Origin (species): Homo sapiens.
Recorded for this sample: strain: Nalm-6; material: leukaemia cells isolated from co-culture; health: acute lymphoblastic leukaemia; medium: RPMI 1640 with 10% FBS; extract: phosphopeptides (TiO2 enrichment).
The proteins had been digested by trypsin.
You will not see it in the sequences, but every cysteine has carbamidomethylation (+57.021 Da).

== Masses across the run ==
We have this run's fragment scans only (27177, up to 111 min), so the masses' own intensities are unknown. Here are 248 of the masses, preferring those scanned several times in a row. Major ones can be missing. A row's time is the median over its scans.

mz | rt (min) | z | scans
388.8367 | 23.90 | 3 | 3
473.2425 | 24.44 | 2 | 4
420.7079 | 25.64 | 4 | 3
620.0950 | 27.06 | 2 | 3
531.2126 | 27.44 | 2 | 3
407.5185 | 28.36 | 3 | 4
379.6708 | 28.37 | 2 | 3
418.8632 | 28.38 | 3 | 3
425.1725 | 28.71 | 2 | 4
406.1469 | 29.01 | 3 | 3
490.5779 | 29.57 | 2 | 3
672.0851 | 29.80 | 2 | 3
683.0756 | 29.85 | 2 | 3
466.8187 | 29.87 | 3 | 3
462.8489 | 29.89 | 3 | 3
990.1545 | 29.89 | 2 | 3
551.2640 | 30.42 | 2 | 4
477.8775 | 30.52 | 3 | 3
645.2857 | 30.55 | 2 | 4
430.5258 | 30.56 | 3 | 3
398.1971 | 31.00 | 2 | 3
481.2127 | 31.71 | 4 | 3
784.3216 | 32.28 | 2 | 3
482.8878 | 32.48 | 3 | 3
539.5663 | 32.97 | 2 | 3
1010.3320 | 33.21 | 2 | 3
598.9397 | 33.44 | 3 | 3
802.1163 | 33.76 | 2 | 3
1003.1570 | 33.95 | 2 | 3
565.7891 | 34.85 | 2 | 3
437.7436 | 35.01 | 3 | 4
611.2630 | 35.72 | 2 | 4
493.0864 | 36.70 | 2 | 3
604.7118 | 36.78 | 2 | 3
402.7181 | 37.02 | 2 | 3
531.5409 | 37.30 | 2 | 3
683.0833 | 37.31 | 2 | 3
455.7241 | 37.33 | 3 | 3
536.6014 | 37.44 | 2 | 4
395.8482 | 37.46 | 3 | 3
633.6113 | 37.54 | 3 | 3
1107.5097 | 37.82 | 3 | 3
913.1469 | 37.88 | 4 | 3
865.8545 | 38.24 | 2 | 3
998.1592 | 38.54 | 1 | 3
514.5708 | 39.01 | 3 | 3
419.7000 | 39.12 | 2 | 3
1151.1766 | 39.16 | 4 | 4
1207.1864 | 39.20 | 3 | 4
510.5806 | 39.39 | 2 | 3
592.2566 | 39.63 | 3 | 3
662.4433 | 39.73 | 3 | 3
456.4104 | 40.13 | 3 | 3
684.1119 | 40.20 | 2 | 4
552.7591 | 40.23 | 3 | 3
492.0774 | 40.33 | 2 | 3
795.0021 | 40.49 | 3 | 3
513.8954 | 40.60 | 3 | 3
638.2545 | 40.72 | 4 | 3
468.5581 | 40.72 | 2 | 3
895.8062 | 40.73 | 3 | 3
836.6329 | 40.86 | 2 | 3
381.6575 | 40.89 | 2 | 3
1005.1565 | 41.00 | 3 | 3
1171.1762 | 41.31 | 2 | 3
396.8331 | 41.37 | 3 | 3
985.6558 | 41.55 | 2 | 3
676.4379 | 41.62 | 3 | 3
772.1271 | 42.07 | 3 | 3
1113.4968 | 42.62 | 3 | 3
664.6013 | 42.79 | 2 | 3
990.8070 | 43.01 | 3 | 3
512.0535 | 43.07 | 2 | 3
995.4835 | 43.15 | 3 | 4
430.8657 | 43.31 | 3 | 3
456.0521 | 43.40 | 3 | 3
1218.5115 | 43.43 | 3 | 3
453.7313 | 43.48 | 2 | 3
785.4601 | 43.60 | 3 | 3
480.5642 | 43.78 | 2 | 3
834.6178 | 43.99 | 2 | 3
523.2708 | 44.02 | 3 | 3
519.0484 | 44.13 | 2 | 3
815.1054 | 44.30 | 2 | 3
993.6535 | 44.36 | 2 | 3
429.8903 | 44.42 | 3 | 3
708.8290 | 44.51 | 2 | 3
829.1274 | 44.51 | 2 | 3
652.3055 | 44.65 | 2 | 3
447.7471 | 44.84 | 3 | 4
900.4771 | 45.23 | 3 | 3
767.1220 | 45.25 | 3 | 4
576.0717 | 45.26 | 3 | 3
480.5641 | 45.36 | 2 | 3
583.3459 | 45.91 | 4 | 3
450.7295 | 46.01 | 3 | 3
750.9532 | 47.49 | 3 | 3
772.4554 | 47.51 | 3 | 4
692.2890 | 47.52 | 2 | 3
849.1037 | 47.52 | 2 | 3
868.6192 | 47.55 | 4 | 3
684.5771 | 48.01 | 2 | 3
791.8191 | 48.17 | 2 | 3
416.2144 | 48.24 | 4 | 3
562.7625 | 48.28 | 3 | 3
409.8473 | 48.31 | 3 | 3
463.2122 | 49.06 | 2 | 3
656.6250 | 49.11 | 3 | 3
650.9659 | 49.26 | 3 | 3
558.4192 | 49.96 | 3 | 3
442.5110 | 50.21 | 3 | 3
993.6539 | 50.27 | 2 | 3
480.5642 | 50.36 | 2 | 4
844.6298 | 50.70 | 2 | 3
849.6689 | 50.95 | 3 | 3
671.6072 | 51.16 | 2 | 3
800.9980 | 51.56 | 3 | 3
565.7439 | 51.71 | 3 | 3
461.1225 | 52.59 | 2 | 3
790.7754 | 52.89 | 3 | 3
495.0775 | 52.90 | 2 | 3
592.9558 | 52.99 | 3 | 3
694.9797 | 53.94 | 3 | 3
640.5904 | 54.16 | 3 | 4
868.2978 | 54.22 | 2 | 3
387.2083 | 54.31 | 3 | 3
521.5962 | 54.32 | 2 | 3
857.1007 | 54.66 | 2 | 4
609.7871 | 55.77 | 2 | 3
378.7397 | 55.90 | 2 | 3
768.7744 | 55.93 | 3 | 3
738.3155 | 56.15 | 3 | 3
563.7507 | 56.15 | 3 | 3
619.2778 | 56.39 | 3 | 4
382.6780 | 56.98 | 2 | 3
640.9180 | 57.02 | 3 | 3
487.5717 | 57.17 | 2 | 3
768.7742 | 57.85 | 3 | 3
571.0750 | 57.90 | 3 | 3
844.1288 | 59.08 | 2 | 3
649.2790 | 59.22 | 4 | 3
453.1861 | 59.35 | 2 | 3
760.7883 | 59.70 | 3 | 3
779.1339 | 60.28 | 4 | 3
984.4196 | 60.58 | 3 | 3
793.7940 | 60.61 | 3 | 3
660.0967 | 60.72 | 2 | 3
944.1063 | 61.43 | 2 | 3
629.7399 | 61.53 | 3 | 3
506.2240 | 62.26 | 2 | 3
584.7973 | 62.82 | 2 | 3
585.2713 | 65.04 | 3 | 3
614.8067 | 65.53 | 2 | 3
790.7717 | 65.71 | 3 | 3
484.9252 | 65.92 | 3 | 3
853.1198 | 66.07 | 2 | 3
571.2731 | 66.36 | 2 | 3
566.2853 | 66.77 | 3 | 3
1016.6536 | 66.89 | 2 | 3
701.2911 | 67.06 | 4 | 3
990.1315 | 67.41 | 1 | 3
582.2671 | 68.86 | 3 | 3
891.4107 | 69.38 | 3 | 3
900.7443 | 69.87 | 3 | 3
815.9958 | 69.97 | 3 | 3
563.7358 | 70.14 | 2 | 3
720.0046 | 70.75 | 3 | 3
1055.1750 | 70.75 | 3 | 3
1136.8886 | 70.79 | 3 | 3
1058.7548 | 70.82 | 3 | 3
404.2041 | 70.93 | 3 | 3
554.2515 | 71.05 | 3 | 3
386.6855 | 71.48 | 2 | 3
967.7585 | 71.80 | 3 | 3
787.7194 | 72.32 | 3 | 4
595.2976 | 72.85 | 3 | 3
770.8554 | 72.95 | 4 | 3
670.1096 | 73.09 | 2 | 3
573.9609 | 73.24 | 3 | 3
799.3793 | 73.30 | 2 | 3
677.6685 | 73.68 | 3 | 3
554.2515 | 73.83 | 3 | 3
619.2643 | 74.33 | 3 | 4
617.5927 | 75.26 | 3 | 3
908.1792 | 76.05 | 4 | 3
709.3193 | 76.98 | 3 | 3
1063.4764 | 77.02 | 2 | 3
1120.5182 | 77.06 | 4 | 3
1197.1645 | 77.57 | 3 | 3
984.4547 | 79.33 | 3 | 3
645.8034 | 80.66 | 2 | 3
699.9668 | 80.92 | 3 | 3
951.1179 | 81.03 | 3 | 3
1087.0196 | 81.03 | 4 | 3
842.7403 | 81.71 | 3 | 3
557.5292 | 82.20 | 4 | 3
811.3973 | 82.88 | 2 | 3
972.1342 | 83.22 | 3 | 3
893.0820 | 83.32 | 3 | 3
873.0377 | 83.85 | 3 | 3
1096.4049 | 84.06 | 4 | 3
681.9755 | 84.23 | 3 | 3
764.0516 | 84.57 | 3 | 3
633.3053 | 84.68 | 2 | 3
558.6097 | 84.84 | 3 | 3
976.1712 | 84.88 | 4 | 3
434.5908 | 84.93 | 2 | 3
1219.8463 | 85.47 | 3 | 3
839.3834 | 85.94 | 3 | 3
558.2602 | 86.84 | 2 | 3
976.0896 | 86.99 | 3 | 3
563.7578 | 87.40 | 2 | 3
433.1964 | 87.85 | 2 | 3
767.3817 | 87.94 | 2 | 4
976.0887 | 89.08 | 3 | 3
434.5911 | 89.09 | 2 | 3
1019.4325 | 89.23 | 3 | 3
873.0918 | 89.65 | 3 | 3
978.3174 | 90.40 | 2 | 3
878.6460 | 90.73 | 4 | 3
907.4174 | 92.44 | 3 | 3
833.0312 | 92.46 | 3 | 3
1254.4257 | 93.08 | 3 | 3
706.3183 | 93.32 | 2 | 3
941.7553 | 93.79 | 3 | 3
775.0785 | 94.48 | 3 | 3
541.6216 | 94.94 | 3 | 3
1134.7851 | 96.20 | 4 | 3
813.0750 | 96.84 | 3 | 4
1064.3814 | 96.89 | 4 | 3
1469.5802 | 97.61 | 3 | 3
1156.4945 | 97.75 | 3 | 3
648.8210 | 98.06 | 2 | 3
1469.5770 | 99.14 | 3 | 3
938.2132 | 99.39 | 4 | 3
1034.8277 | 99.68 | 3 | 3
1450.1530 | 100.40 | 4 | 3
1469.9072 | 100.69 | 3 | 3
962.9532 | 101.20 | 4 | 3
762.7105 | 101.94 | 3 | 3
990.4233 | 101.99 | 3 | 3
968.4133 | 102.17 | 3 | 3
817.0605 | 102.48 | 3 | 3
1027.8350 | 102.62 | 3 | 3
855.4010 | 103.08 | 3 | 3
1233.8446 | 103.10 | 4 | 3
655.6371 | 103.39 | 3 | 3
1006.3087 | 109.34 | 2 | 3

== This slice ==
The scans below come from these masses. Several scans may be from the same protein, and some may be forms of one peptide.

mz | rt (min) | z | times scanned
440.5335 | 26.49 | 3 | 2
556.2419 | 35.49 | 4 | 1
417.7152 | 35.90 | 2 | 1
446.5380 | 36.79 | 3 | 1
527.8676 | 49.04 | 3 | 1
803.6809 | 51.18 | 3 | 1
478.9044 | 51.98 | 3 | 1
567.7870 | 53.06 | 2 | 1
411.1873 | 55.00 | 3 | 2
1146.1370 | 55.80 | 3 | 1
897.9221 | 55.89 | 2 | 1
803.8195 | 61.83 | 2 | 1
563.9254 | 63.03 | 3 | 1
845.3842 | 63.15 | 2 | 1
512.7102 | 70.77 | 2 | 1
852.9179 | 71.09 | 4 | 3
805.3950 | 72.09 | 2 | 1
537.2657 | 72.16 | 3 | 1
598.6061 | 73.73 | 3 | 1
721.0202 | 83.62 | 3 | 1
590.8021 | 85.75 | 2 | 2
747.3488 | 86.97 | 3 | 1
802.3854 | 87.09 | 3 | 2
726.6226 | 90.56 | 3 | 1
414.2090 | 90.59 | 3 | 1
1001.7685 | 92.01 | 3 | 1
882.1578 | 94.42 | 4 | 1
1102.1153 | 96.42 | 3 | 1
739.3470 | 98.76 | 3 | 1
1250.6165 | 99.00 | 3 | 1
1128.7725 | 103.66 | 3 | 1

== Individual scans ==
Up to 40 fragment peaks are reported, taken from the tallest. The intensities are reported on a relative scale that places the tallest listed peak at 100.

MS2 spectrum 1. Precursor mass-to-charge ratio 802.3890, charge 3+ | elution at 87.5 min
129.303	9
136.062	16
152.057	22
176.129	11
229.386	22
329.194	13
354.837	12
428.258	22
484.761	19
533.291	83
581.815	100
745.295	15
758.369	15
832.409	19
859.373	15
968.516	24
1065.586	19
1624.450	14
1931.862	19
Possible identities:
* GDGVT[+79.9663]PPAGTAAPAPPPLSQDVPGR - more likely than not
* GDGVTPPAGT[+79.9663]AAPAPPPLSQDVPGR - less likely
The fragments leave the site open.
Ions assigned (best match): 581.815 = y11++ | 533.291 = y10++ | 968.516 = y9 | 428.258 = y4 | 1065.586 = y10 | 484.761 = y9++ | 758.369 = y7 | 329.194 = y3

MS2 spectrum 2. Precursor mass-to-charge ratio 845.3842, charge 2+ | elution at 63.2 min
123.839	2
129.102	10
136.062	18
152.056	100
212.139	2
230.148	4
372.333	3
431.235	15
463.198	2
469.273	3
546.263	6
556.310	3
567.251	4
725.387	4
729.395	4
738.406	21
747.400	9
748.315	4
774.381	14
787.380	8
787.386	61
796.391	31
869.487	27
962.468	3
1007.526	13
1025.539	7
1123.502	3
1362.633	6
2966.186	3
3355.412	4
Possible identities:
* KTS[+79.9663]AVSS[+79.9663]PLLDQQR - highly likely
Ions assigned: 796.391 = parent-H3PO4++ | 869.487 = y7 | 431.235 = y3 | 1025.539 = y9-H3PO4 | 546.263 = y4 | 1362.633 = y12-H3PO4 | 230.148 = b2 | 567.251 = b5 | 1123.502 = y9 | 469.273 = b5-H3PO4 | 556.310 = b6-H3PO4 | 212.139 = b2-H2O

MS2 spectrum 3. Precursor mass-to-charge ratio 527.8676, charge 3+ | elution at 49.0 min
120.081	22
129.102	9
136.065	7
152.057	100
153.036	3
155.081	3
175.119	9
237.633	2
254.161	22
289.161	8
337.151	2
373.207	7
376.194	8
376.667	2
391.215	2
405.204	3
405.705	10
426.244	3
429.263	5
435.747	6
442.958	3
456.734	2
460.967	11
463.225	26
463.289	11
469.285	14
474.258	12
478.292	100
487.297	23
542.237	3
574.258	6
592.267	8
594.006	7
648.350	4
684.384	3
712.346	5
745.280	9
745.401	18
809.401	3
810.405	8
Possible identities:
* DKMEGS[+79.9663]DFESSGGR - highly likely
Ions assigned: 463.225 = y5 | 120.081 = imm F | 745.280 = b7-H3PO4 | 175.119 = y1 | 376.194 = y4 | 289.161 = y3 | 592.267 = y6 | 574.258 = y6-H2O

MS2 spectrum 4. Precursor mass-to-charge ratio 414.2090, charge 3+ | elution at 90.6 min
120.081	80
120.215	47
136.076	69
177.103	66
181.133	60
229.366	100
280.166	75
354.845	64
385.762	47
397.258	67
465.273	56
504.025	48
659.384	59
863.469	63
Possible identities:
* S[+79.9663]PLGFYVHLK - highly likely
Ions assigned: 120.081 = imm F | 280.166 = b3-H3PO4 | 136.076 = imm Y | 397.258 = y3 | 863.469 = y7 | 659.384 = y5

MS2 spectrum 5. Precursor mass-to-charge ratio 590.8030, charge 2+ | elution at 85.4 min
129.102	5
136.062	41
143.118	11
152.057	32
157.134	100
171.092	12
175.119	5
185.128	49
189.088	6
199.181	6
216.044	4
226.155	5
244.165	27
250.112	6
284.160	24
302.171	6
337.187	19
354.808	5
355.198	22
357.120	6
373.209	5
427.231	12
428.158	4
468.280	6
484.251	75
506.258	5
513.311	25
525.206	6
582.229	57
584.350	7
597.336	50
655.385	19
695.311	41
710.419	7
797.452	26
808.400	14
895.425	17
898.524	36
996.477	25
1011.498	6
Possible identities:
* AITSLLGGGS[+79.9663]PK - almost certain
Ions assigned: 157.134 = a2 | 484.251 = y6-H3PO4 | 582.229 = y6 | 597.336 = y7-H3PO4 | 185.128 = b2 | 695.311 = y7 | 244.165 = y2 | 797.452 = y9-H3PO4 | 996.477 = y10 | 284.160 = ITS-H2O internal | 355.198 = b4-H2O | 895.425 = y9 | 808.400 = y8 | 427.231 = y5-H3PO4 | 710.419 = y8-H3PO4 | 468.280 = b5-H2O | 302.171 = ITS internal | 189.088 = TS internal | 525.206 = y5 | 373.209 = b4 | 226.155 = y2-H2O | 129.102 = y1-H2O

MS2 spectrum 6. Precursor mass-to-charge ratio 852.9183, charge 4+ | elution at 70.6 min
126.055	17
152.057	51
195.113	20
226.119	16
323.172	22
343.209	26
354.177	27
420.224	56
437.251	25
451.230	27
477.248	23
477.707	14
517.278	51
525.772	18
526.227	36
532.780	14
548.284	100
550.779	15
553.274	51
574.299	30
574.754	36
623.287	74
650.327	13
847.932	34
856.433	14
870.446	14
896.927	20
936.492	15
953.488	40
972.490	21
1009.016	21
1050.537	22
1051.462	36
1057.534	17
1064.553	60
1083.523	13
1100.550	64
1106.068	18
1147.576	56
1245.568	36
Possible identities:
* APQQQPPPQQPPPPQPPPQQPPPPPSYS[+79.9663]PAR - more likely than not
* APQQQPPPQQPPPPQPPPQQPPPPPS[+79.9663]YSPAR - less likely
The fragments leave the site open.
Ions assigned (best match): 548.284 = PPPQQ internal | 623.287 = y11++ | 1100.550 = b10 | 420.224 = QPPP internal | 517.278 = PPPPQ internal | 553.274 = b5 | 953.488 = y9-H3PO4 | 1051.462 = y9 | 1245.568 = y11 | 847.932 = y16-H3PO4++ | 574.299 = y11-H3PO4++ | 354.177 = PQQ internal | 451.230 = QQPP internal | 343.209 = y3 | 477.248 = y9-H3PO4++ | 1050.537 = y10-H3PO4 | 323.172 = QPP internal | 972.490 = b9 | 1009.016 = y19-H3PO4++ | 896.927 = y16++ | 195.113 = PP internal | 1106.068 = y21-H3PO4++ | 525.772 = y10-H3PO4++ | 226.119 = PQ internal | 477.707 = y8++ | 856.433 = y8-H3PO4 | 1083.523 = b10-NH3 | 650.327 = b6

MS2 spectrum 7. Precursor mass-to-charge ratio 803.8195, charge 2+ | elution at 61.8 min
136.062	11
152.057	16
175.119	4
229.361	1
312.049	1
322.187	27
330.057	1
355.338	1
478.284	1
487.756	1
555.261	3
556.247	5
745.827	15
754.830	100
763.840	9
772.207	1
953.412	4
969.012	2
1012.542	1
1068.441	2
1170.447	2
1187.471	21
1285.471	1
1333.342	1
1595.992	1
Possible identities:
* RSQS[+79.9663]DCGELGDFR - about even
* RS[+79.9663]QSDCGELGDFR - about even
The fragments leave the site open.
Ions assigned (best match): 754.830 = parent-H3PO4++ | 322.187 = y2 | 1187.471 = b11-H3PO4 | 556.247 = b5-H3PO4 | 953.412 = y8 | 175.119 = y1 | 1068.441 = y9

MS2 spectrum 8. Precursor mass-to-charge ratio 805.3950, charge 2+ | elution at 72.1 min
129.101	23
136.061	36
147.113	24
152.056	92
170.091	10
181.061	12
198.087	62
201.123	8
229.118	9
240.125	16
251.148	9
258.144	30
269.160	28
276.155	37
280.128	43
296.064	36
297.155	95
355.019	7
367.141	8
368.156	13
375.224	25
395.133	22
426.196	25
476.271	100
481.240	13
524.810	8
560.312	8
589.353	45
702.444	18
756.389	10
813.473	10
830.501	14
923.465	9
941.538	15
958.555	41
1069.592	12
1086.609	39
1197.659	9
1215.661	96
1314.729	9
Possible identities:
* S[+79.9663]QVEQQQLITVEK - almost certain
Ions assigned: 476.271 = y4 | 1215.661 = y10 | 297.155 = b3-H3PO4 | 198.087 = b2-H3PO4 | 589.353 = y5 | 958.555 = y8 | 1086.609 = y9 | 276.155 = y2 | 296.064 = b2 | 258.144 = y2-H2O | 375.224 = y3 | 426.196 = b4-H3PO4 | 147.113 = y1 | 129.101 = y1-H2O | 395.133 = b3 | 702.444 = y6 | 941.538 = y8-NH3 | 830.501 = y7 | 1069.592 = y9-NH3 | 813.473 = y7-NH3 | 923.465 = b8-H3PO4 | 1314.729 = y11 | 229.118 = VE internal | 367.141 = a3 | 201.123 = TV internal

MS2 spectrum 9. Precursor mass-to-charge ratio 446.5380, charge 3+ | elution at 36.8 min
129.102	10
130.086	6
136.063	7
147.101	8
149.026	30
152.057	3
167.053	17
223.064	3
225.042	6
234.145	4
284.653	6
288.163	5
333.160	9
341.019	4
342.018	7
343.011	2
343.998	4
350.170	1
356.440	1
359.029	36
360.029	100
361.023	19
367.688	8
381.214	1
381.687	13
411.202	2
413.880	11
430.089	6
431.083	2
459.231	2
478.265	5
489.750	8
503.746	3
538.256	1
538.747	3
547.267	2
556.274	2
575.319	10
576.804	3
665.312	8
Possible identities:
* SSQRHS[+79.9663]PPFSK - highly likely
Ions assigned: 381.687 = b7-H3PO4++ | 413.880 = parent-H3PO4+++ | 129.102 = y1-H2O | 575.319 = y5 | 333.160 = b6-H3PO4++ | 665.312 = b6-H3PO4 | 130.086 = y1-NH3 | 288.163 = y5++ | 478.265 = y4 | 234.145 = y2 | 503.746 = b9-H3PO4++ | 576.804 = y10-H3PO4++ | 547.267 = b10-H3PO4++ | 459.231 = b4 | 381.214 = y3

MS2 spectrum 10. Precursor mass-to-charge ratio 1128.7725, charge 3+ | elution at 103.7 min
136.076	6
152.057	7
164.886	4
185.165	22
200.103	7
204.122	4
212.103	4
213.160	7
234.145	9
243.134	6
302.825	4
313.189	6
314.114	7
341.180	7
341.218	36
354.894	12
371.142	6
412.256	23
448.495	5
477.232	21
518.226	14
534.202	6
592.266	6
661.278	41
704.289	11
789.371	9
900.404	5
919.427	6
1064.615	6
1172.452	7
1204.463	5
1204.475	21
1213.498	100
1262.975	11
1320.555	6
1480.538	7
Possible identities:
* VLQAMGY[+79.9663]PTGFDADIECMSSDEKS[+79.9663]DNESK - less likely
* VLQAMGYPTGFDADIECMS[+79.9663]SDEKS[+79.9663]DNESK - less likely
* VLQAMGYPTGFDADIECMSS[+79.9663]DEKS[+79.9663]DNESK - less likely
* VLQAMGYPT[+79.9663]GFDADIECMSSDEKS[+79.9663]DNESK - less likely
The fragments leave the site open.
Ions assigned (best match): 661.278 = y6-H3PO4 | 341.218 = b3 | 412.256 = b4 | 185.165 = a2 | 477.232 = y4 | 518.226 = PTGFD internal | 1262.975 = y22-NH3++ | 789.371 = y7-H3PO4 | 234.145 = y2 | 213.160 = b2 | 1172.452 = y20++ | 200.103 = QA internal | 243.134 = IE internal | 592.266 = y5 | 313.189 = LQA internal | 136.076 = imm Y

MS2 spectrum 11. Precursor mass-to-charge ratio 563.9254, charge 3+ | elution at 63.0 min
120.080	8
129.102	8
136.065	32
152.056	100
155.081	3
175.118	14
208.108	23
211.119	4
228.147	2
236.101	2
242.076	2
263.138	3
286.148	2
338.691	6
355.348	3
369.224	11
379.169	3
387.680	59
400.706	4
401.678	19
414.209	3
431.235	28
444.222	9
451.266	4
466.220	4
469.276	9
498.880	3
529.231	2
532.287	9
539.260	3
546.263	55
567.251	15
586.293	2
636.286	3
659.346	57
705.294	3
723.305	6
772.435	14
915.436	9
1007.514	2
Possible identities:
* KT[+79.9663]SAVSS[+79.9663]PLLDQQR - less likely
* KTS[+79.9663]AVSS[+79.9663]PLLDQQR - less likely
* KT[+79.9663]SAVS[+79.9663]SPLLDQQR - less likely
* KTS[+79.9663]AVS[+79.9663]SPLLDQQR - less likely
The fragments leave the site open.
Ions assigned (best match): 659.346 = y5 | 546.263 = y4 | 431.235 = y3 | 567.251 = b5 | 772.435 = y6 | 175.118 = y1 | 469.276 = b5-H3PO4 | 723.305 = b7-H3PO4 | 414.209 = y3-NH3 | 539.260 = a5 | 286.148 = y2-NH3 | 529.231 = y4-NH3

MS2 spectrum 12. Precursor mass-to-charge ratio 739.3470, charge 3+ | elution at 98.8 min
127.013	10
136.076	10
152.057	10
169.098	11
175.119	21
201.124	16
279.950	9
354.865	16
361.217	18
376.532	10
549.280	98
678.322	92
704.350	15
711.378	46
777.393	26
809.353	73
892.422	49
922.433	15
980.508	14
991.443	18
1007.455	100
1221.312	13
Possible identities:
* VRAS[+79.9663]LSDLSSLDDVEGMSVR - about even
* VRASLS[+79.9663]DLSSLDDVEGMSVR - less likely
The fragments leave the site open.
Ions assigned (best match): 1007.455 = y9 | 549.280 = y5 | 678.322 = y6 | 809.353 = b7 | 892.422 = y8 | 711.378 = b7-H3PO4 | 777.393 = y7 | 175.119 = y1 | 361.217 = y3 | 991.443 = b9-H2O | 201.124 = LS internal | 704.350 = y13++ | 922.433 = b8

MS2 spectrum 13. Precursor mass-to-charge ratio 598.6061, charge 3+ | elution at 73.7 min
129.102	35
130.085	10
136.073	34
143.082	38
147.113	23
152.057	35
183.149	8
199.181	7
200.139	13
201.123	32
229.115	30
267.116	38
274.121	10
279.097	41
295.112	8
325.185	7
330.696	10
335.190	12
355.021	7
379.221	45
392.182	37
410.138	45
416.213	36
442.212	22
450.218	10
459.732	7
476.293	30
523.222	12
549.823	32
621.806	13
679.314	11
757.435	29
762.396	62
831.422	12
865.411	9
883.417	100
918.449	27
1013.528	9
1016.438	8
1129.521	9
Possible identities:
* AAMYDIISS[+79.9663]PSKDSTK - almost certain
Ions assigned: 762.396 = y7 | 410.138 = MYD internal | 143.082 = b2 | 392.182 = YDI internal | 416.213 = y8-H3PO4++ | 129.102 = y1-H2O | 136.073 = imm Y | 918.449 = y9-H3PO4 | 147.113 = y1 | 621.806 = y11++ | 523.222 = MYDI internal | 831.422 = y8-H3PO4 | 335.190 = y3 | 679.314 = y12++ | 130.085 = y1-NH3 | 274.121 = b3 | 450.218 = y4 | 1129.521 = y10 | 865.411 = b8 | 1016.438 = y9 | 459.732 = y9-H3PO4++

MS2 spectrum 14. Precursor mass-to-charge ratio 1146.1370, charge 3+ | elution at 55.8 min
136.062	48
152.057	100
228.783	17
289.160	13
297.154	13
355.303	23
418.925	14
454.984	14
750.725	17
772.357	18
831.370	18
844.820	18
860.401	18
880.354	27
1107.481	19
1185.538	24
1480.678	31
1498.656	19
Possible identities:
* RS[+79.9663]SEEVDGQHPAQEEVPES[+79.9663]PQTSGPEAENR - less likely
* RSS[+79.9663]EEVDGQHPAQEEVPES[+79.9663]PQTSGPEAENR - less likely
The fragments leave the site open.
Ions assigned (best match): 1480.678 = y14-H3PO4 | 880.354 = b15++ | 1185.538 = y11 | 1107.481 = b10-H3PO4 | 772.357 = y7 | 831.370 = b15-H3PO4++ | 289.160 = y2 | 297.154 = PAQ internal

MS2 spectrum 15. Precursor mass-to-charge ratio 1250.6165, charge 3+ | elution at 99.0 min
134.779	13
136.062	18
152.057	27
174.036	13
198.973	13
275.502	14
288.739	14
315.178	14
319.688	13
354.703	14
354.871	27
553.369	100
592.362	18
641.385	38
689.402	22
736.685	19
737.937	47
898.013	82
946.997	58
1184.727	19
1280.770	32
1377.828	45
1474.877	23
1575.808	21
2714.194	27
Possible identities:
* KPSKYPLCSADAAVS[+79.9663]TTPPGS[+79.9663]PPPPPPLPEPPVLK - less likely
* KPSKYPLCSADAAVSTT[+79.9663]PPGS[+79.9663]PPPPPPLPEPPVLK - less likely
* KPS[+79.9663]KYPLCSADAAVSTTPPGS[+79.9663]PPPPPPLPEPPVLK - less likely
* KPSKYPLCS[+79.9663]ADAAVSTTPPGS[+79.9663]PPPPPPLPEPPVLK - less likely
The fragments leave the site open.
Ions assigned (best match): 553.369 = y5 | 898.013 = y18-H3PO4++ | 946.997 = y18++ | 737.937 = y14++ | 1377.828 = y13 | 1280.770 = y12 | 1474.877 = y14 | 689.402 = y13++ | 592.362 = y11++

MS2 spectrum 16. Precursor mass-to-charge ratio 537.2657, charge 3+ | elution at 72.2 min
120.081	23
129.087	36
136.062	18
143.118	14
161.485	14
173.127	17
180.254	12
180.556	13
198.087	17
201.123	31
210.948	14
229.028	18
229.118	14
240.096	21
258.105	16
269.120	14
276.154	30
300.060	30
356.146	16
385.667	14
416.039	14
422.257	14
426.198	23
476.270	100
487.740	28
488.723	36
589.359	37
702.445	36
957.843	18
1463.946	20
The same neutral mass as scan 8, at another charge and at about the same time. The peaks in common include that scan's y2, y4, y5 and y6.
Possible identities:
* S[+79.9663]QVEQQQLITVEK - almost certain
Ions assigned: 476.270 = y4 | 589.359 = y5 | 702.445 = y6 | 276.154 = y2 | 426.198 = b4-H3PO4 | 198.087 = b2-H3PO4

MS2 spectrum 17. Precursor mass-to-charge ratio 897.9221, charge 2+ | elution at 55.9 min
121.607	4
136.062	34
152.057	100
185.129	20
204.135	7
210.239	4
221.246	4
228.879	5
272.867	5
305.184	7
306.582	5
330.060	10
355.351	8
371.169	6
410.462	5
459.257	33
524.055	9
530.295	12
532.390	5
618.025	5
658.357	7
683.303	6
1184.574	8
Possible identities:
* LALSQNQQS[+79.9663]SGAAGPTGK - about even
* LALSQNQQSS[+79.9663]GAAGPTGK - about even
* LALS[+79.9663]QNQQSSGAAGPTGK - less likely
The fragments leave the site open.
Ions assigned (best match): 459.257 = y5 | 185.129 = b2 | 530.295 = y6 | 1184.574 = y13-H3PO4 | 658.357 = y8 | 204.135 = y2 | 305.184 = y3 | 371.169 = QNQ internal

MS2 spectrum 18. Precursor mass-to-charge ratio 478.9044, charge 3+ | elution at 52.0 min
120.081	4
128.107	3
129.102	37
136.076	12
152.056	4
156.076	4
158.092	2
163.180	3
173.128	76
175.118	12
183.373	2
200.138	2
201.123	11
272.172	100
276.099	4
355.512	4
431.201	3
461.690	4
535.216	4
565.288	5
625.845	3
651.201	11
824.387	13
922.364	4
Possible identities:
* SILAKPSSS[+79.9663]PDPR - more likely than not
* SILAKPSS[+79.9663]SPDPR - less likely
* SILAKPS[+79.9663]SSPDPR - less likely
The fragments leave the site open.
Ions assigned (best match): 272.172 = y2 | 173.128 = a2 | 824.387 = y8-H3PO4 | 175.118 = y1 | 201.123 = b2 | 651.201 = PSSS[+79.9663]PD internal | 461.690 = y8++ | 922.364 = y8 | 200.138 = AK internal | 158.092 = y1-NH3

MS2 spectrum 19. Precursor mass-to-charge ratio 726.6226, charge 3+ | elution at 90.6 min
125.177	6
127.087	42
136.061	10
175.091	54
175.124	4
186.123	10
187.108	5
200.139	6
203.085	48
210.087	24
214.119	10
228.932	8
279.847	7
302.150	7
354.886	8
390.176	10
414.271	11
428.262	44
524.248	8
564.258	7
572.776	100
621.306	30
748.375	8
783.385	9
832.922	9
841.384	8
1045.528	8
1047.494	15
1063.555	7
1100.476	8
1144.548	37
Possible identities:
* AMVS[+79.9663]PFHS[+79.9663]PPSTPSS[+79.9663]PGVR - less likely
* AMVS[+79.9663]PFHS[+79.9663]PPSTPS[+79.9663]SPGVR - less likely
* AMVSPFHS[+79.9663]PPST[+79.9663]PSS[+79.9663]PGVR - less likely
* AMVS[+79.9663]PFHSPPST[+79.9663]PSS[+79.9663]PGVR - less likely
The fragments leave the site open.
Ions assigned (best match): 175.091 = a2 | 203.085 = b2 | 428.262 = y4 | 390.176 = y7++ | 1063.555 = y11-H3PO4 | 302.150 = b3

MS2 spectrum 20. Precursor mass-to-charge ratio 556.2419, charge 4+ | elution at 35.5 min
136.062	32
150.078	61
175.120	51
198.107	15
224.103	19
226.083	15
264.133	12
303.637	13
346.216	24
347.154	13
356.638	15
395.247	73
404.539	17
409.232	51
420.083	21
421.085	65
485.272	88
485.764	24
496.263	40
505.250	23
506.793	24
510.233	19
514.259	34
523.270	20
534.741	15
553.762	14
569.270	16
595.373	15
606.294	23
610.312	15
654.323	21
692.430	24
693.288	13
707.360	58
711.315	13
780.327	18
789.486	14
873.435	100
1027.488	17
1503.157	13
Possible identities:
* HSTPSNSSNPSGPPS[+79.9663]PNSPHR picked at isotope +1 - almost certain
Ions assigned: 873.435 = y8-H3PO4 | 707.360 = y6 | 175.120 = y1 | 409.232 = y3 | 496.263 = y4 | 514.259 = y10-H3PO4++ | 606.294 = y12-H3PO4++ | 510.233 = b5 | 780.327 = b8-H2O | 610.312 = y5 | 534.741 = y9++ | 693.288 = b7-H2O | 711.315 = b7 | 303.637 = b6-H2O++ | 347.154 = b7-H2O++

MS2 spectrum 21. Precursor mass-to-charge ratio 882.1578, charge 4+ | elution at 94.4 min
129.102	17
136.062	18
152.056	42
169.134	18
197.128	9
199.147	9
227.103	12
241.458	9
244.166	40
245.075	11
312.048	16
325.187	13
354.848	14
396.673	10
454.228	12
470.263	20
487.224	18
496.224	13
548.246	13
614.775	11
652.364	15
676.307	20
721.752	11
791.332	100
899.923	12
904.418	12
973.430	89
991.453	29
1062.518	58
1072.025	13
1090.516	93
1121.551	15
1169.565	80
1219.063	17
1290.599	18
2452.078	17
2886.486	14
Possible identities:
* REDFQDISVPVQEDELSKVEESSEIS[+79.9663]PEPK - highly likely
Ions assigned: 791.332 = b6 | 1090.516 = b9 | 973.430 = b8-H2O | 1169.565 = b10-H2O | 1062.518 = a9 | 244.166 = y2 | 991.453 = b8 | 470.263 = y4 | 676.307 = b5 | 169.134 = VP-CO internal | 487.224 = b8-H2O++ | 129.102 = y1-H2O | 652.364 = y6-H3PO4 | 325.187 = PVQ internal | 496.224 = b8++ | 548.246 = b4 | 454.228 = PVQE internal | 227.103 = PE internal | 904.418 = b7 | 245.075 = ED internal | 197.128 = VP internal

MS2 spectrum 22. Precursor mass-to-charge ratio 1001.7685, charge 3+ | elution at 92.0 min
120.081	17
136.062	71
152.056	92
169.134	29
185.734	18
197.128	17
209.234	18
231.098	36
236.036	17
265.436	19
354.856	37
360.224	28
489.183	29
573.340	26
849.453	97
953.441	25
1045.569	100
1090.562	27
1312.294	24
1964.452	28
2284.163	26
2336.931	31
Possible identities:
* TEEEPVSGSSGSWDQS[+79.9663]SQPVFENVNVK - less likely
* TEEEPVSGSSGSWDQSS[+79.9663]QPVFENVNVK - less likely
* TEEEPVS[+79.9663]GSSGSWDQSSQPVFENVNVK - less likely
* TEEEPVSGSSGS[+79.9663]WDQSSQPVFENVNVK - less likely
The fragments leave the site open.
Ions assigned (best match): 1045.569 = y9 | 849.453 = y7 | 231.098 = b2 | 169.134 = PV-CO internal | 489.183 = b4 | 360.224 = y3 | 573.340 = y5 | 197.128 = PV internal | 120.081 = imm F

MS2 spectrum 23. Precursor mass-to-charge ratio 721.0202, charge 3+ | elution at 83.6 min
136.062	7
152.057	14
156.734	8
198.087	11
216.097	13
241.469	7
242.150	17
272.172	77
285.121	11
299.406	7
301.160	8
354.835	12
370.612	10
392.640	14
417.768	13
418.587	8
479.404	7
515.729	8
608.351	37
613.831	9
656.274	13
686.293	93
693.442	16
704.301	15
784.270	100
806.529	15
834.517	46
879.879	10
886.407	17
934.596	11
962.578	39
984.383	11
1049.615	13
Possible identities:
* GSRPPLILQSQ[+0.9840]S[+79.9663]LPCSSPR - about even
Ions assigned: 686.293 = y6-NH3 | 272.172 = y2 | 834.517 = b8 | 962.578 = b9 | 608.351 = b6 | 242.150 = LQ internal | 806.529 = a8 | 1049.615 = b10 | 417.768 = b8++ | 216.097 = QS internal | 198.087 = QS-H2O internal | 301.160 = b3

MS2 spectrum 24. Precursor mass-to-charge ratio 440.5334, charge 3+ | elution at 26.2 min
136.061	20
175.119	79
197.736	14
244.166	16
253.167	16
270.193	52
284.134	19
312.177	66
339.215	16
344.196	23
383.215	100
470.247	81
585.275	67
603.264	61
Possible identities:
* LRS[+79.9663]PSNDSAHR - highly likely
Ions assigned: 383.215 = y3 | 470.247 = y4 | 175.119 = y1 | 585.275 = y5 | 312.177 = y2 | 603.264 = b5-H2O | 270.193 = b2 | 284.134 = y5-H2O++ | 339.215 = b3-H3PO4 | 253.167 = b2-NH3

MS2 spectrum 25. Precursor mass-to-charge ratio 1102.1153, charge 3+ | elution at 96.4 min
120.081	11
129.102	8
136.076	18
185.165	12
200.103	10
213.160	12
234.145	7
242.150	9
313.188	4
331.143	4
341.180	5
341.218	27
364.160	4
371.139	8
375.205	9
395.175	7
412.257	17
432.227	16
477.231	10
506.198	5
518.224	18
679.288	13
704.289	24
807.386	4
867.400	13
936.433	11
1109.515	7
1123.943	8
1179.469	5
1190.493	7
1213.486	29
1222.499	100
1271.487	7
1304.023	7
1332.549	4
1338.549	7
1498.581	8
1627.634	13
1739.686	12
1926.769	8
Possible identities:
* VLQAMGYPTGFDADIECMS[+79.9663]SDEKSDNESK - about even
* VLQAMGYPTGFDADIECMSS[+79.9663]DEKSDNESK - about even
The fragments leave the site open.
Ions assigned (best match): 1222.499 = y22-H3PO4++ | 341.218 = b3 | 136.076 = imm Y | 518.224 = PTGFD internal | 412.257 = b4 | 679.288 = y6 | 1627.634 = y14-H3PO4 | 185.165 = a2 | 213.160 = b2 | 120.081 = imm F | 936.433 = y8 | 200.103 = QA internal | 477.231 = y4 | 242.150 = LQ internal | 129.102 = y1-H2O | 1498.581 = y13-H3PO4 | 1926.769 = y17-H3PO4 | 1271.487 = y22++ | 1338.549 = y12-H3PO4 | 1304.023 = y23-H3PO4++ | 234.145 = y2 | 313.188 = LQA internal | 807.386 = y7 | 331.143 = y6-H2O++ | 1332.549 = y24-H3PO4++

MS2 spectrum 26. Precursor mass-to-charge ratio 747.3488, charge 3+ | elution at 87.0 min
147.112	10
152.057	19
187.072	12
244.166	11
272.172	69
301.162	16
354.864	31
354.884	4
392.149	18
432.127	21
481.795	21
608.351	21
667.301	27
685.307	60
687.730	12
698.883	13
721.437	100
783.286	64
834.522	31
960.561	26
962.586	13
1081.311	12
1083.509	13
Possible identities:
* GSRPPLILQSQS[+79.9663]LPCSS[+79.9663]PR - about even
* GSRPPLILQS[+79.9663]QSLPCSS[+79.9663]PR - less likely
The fragments leave the site open.
Ions assigned (best match): 721.437 = b7 | 272.172 = y2 | 783.286 = y6 | 685.307 = y6-H3PO4 | 834.522 = b8 | 481.795 = b9++ | 608.351 = b6 | 392.149 = y6++ | 301.162 = b3 | 962.586 = b9

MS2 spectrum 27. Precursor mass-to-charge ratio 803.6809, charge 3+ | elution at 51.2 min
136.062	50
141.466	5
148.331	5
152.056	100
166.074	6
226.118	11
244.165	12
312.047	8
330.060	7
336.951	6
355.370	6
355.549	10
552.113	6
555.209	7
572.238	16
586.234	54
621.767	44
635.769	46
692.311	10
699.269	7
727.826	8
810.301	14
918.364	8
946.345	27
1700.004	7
Possible identities:
* [-17.0265]-QESCSPHHPQVLAQQGSGSS[+79.9663]PK - about even
* [-17.0265]-QESCSPHHPQVLAQQGSGS[+79.9663]SPK - less likely
* [-17.0265]-QESCSPHHPQVLAQQGS[+79.9663]GSSPK - less likely
The fragments leave the site open.
Ions assigned (best match): 586.234 = b10++ | 635.769 = b11++ | 946.345 = b8 | 810.301 = y8-NH3 | 244.165 = y2 | 692.311 = b12++ | 727.826 = b13++ | 699.269 = y7 | 555.209 = y5

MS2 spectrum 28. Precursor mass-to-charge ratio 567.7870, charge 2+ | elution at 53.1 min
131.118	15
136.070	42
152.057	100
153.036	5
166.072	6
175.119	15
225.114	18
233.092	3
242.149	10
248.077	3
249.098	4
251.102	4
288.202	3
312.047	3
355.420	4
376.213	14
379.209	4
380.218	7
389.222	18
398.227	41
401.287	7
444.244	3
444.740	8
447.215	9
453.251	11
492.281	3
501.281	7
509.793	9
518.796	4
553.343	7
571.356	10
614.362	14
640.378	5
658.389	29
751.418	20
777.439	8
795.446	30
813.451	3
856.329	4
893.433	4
Possible identities:
* LQHSTS[+79.9663]ILR - about even
* LQHST[+79.9663]SILR - less likely
* LQHS[+79.9663]TSILR - less likely
The fragments leave the site open.
Ions assigned (best match): 398.227 = y7-H3PO4++ | 795.446 = y7-H3PO4 | 658.389 = y6-H3PO4 | 225.114 = b4-NH3++ | 175.119 = y1 | 242.149 = b2 | 571.356 = y5-H3PO4 | 447.215 = y7++ | 401.287 = y3 | 379.209 = b3 | 518.796 = parent-H3PO4++ | 893.433 = y7 | 288.202 = y2

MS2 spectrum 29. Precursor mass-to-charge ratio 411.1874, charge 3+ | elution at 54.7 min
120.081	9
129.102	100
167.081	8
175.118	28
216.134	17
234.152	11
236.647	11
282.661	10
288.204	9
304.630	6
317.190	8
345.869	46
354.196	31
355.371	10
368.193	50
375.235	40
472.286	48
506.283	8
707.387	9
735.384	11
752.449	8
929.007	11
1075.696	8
Possible identities:
* SKLS[+79.9663]PS[+79.9663]PSLR - highly likely
Ions assigned: 472.286 = y4 | 375.235 = y3 | 175.118 = y1 | 216.134 = b2 | 236.647 = y4++ | 288.204 = y2

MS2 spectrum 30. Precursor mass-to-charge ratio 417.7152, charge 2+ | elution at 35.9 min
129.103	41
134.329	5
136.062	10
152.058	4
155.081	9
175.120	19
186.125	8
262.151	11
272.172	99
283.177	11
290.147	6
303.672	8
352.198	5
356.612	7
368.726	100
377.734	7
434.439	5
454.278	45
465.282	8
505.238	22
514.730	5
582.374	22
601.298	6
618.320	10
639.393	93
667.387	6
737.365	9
Possible identities:
* KGPS[+79.9663]LPR - almost certain
Ions assigned: 368.726 = parent-H3PO4++ | 272.172 = y2 | 454.278 = y4-H3PO4 | 175.120 = y1 | 283.177 = b3 | 155.081 = GP internal | 465.282 = b5-H3PO4 | 186.125 = b2 | 352.198 = b4-H3PO4

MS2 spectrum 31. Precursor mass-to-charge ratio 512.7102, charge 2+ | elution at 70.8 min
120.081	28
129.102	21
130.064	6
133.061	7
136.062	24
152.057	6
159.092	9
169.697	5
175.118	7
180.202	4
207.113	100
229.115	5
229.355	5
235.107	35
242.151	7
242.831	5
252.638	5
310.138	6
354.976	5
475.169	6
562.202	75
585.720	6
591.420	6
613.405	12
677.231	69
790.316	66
Possible identities:
* SFLDSGY[+79.9663]R - almost certain
Ions assigned: 207.113 = a2 | 562.202 = y4 | 677.231 = y5 | 790.316 = y6 | 235.107 = b2 | 120.081 = imm F | 175.118 = y1 | 475.169 = y3

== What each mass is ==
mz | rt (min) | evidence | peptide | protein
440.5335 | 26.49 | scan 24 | LRS[+79.9663]PSNDSAHR | ZC3H13
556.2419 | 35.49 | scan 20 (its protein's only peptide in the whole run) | HSTPSNSSNPSGPPS[+79.9663]PNSPHR picked at isotope +1 | CDC42BPB (rests on one peptide)
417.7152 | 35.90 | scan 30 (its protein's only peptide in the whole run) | KGPS[+79.9663]LPR | ANKMY1 (rests on one peptide)
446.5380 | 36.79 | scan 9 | SSQRHS[+79.9663]PPFSK | BLNK
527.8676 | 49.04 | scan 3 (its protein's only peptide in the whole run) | DKMEGS[+79.9663]DFESSGGR | ING5 (rests on one peptide)
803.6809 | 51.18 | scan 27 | [-17.0265]-QESCSPHHPQVLAQQGSGSS[+79.9663]PK (site uncertain) | ZNF687
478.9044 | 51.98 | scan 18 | SILAKPSSS[+79.9663]PDPR (site uncertain) | DIDO1
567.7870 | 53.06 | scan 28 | LQHSTS[+79.9663]ILR (site uncertain) | IQSEC1
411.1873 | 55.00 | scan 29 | SKLS[+79.9663]PS[+79.9663]PSLR | ZC3H13
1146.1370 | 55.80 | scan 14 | RS[+79.9663]SEEVDGQHPAQEEVPES[+79.9663]PQTSGPEAENR (only a guess) | RCSD1, if the peptide is right
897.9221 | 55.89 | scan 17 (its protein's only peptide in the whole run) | LALSQNQQS[+79.9663]SGAAGPTGK (site uncertain) | LUC7L3 (rests on one peptide)
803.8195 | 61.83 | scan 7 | RSQS[+79.9663]DCGELGDFR (site uncertain) | RCSD1
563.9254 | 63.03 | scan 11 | KT[+79.9663]SAVSS[+79.9663]PLLDQQR (site uncertain) | ZC3H13
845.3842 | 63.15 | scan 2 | KTS[+79.9663]AVSS[+79.9663]PLLDQQR | ZC3H13
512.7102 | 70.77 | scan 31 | SFLDSGY[+79.9663]R | VCL
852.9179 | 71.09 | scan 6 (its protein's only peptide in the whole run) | APQQQPPPQQPPPPQPPPQQPPPPPSYS[+79.9663]PAR (site uncertain) | HNRNPUL1 (rests on one peptide)
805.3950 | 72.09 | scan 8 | S[+79.9663]QVEQQQLITVEK | ATAD2
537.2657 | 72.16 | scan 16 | S[+79.9663]QVEQQQLITVEK | ATAD2
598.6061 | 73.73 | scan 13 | AAMYDIISS[+79.9663]PSKDSTK | NIPBL
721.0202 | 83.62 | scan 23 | GSRPPLILQSQ[+0.9840]S[+79.9663]LPCSSPR (uncertain) | NIPBL, if the peptide is right
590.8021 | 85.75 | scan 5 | AITSLLGGGS[+79.9663]PK | NIPBL
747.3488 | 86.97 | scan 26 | GSRPPLILQSQS[+79.9663]LPCSS[+79.9663]PR (site uncertain) | NIPBL
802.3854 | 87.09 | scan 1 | GDGVT[+79.9663]PPAGTAAPAPPPLSQDVPGR (site uncertain) | EHMT2
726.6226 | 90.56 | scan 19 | AMVS[+79.9663]PFHS[+79.9663]PPSTPSS[+79.9663]PGVR (only a guess) | RCSD1, if the peptide is right
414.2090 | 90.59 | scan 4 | S[+79.9663]PLGFYVHLK | RBM12B
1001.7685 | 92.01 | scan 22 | TEEEPVSGSSGSWDQS[+79.9663]SQPVFENVNVK (only a guess) | UIMC1, if the peptide is right
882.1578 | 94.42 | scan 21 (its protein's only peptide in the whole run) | REDFQDISVPVQEDELSKVEESSEIS[+79.9663]PEPK | USP1 (rests on one peptide)
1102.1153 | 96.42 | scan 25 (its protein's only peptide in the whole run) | VLQAMGYPTGFDADIECMS[+79.9663]SDEKSDNESK (site uncertain) | STRBP (rests on one peptide)
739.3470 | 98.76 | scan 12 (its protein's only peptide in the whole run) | VRAS[+79.9663]LSDLSSLDDVEGMSVR (site uncertain) | RNF34 (rests on one peptide)
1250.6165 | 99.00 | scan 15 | KPSKYPLCSADAAVS[+79.9663]TTPPGS[+79.9663]PPPPPPLPEPPVLK (only a guess) | DIDO1, if the peptide is right
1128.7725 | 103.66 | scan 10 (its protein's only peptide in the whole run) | VLQAMGY[+79.9663]PTGFDADIECMSSDEKS[+79.9663]DNESK (only a guess) | STRBP, if the peptide is right (rests on one peptide)

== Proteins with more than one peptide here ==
- Scans 2, 11, 24 and 29: 3 peptides of Zinc finger CCCH domain-containing protein 13 (ZC3H13, Q5T200). These scans cover residues 204-213, 236-249 and 1206-1216 of its 1668 residues.
- Scans 5, 13 and 26: 3 peptides of Nipped-B-like protein (NIPBL, Q6KC79). These scans cover residues 290-308, 342-357 and 2649-2660 of its 2804 residues. Scan 23 may belong here too.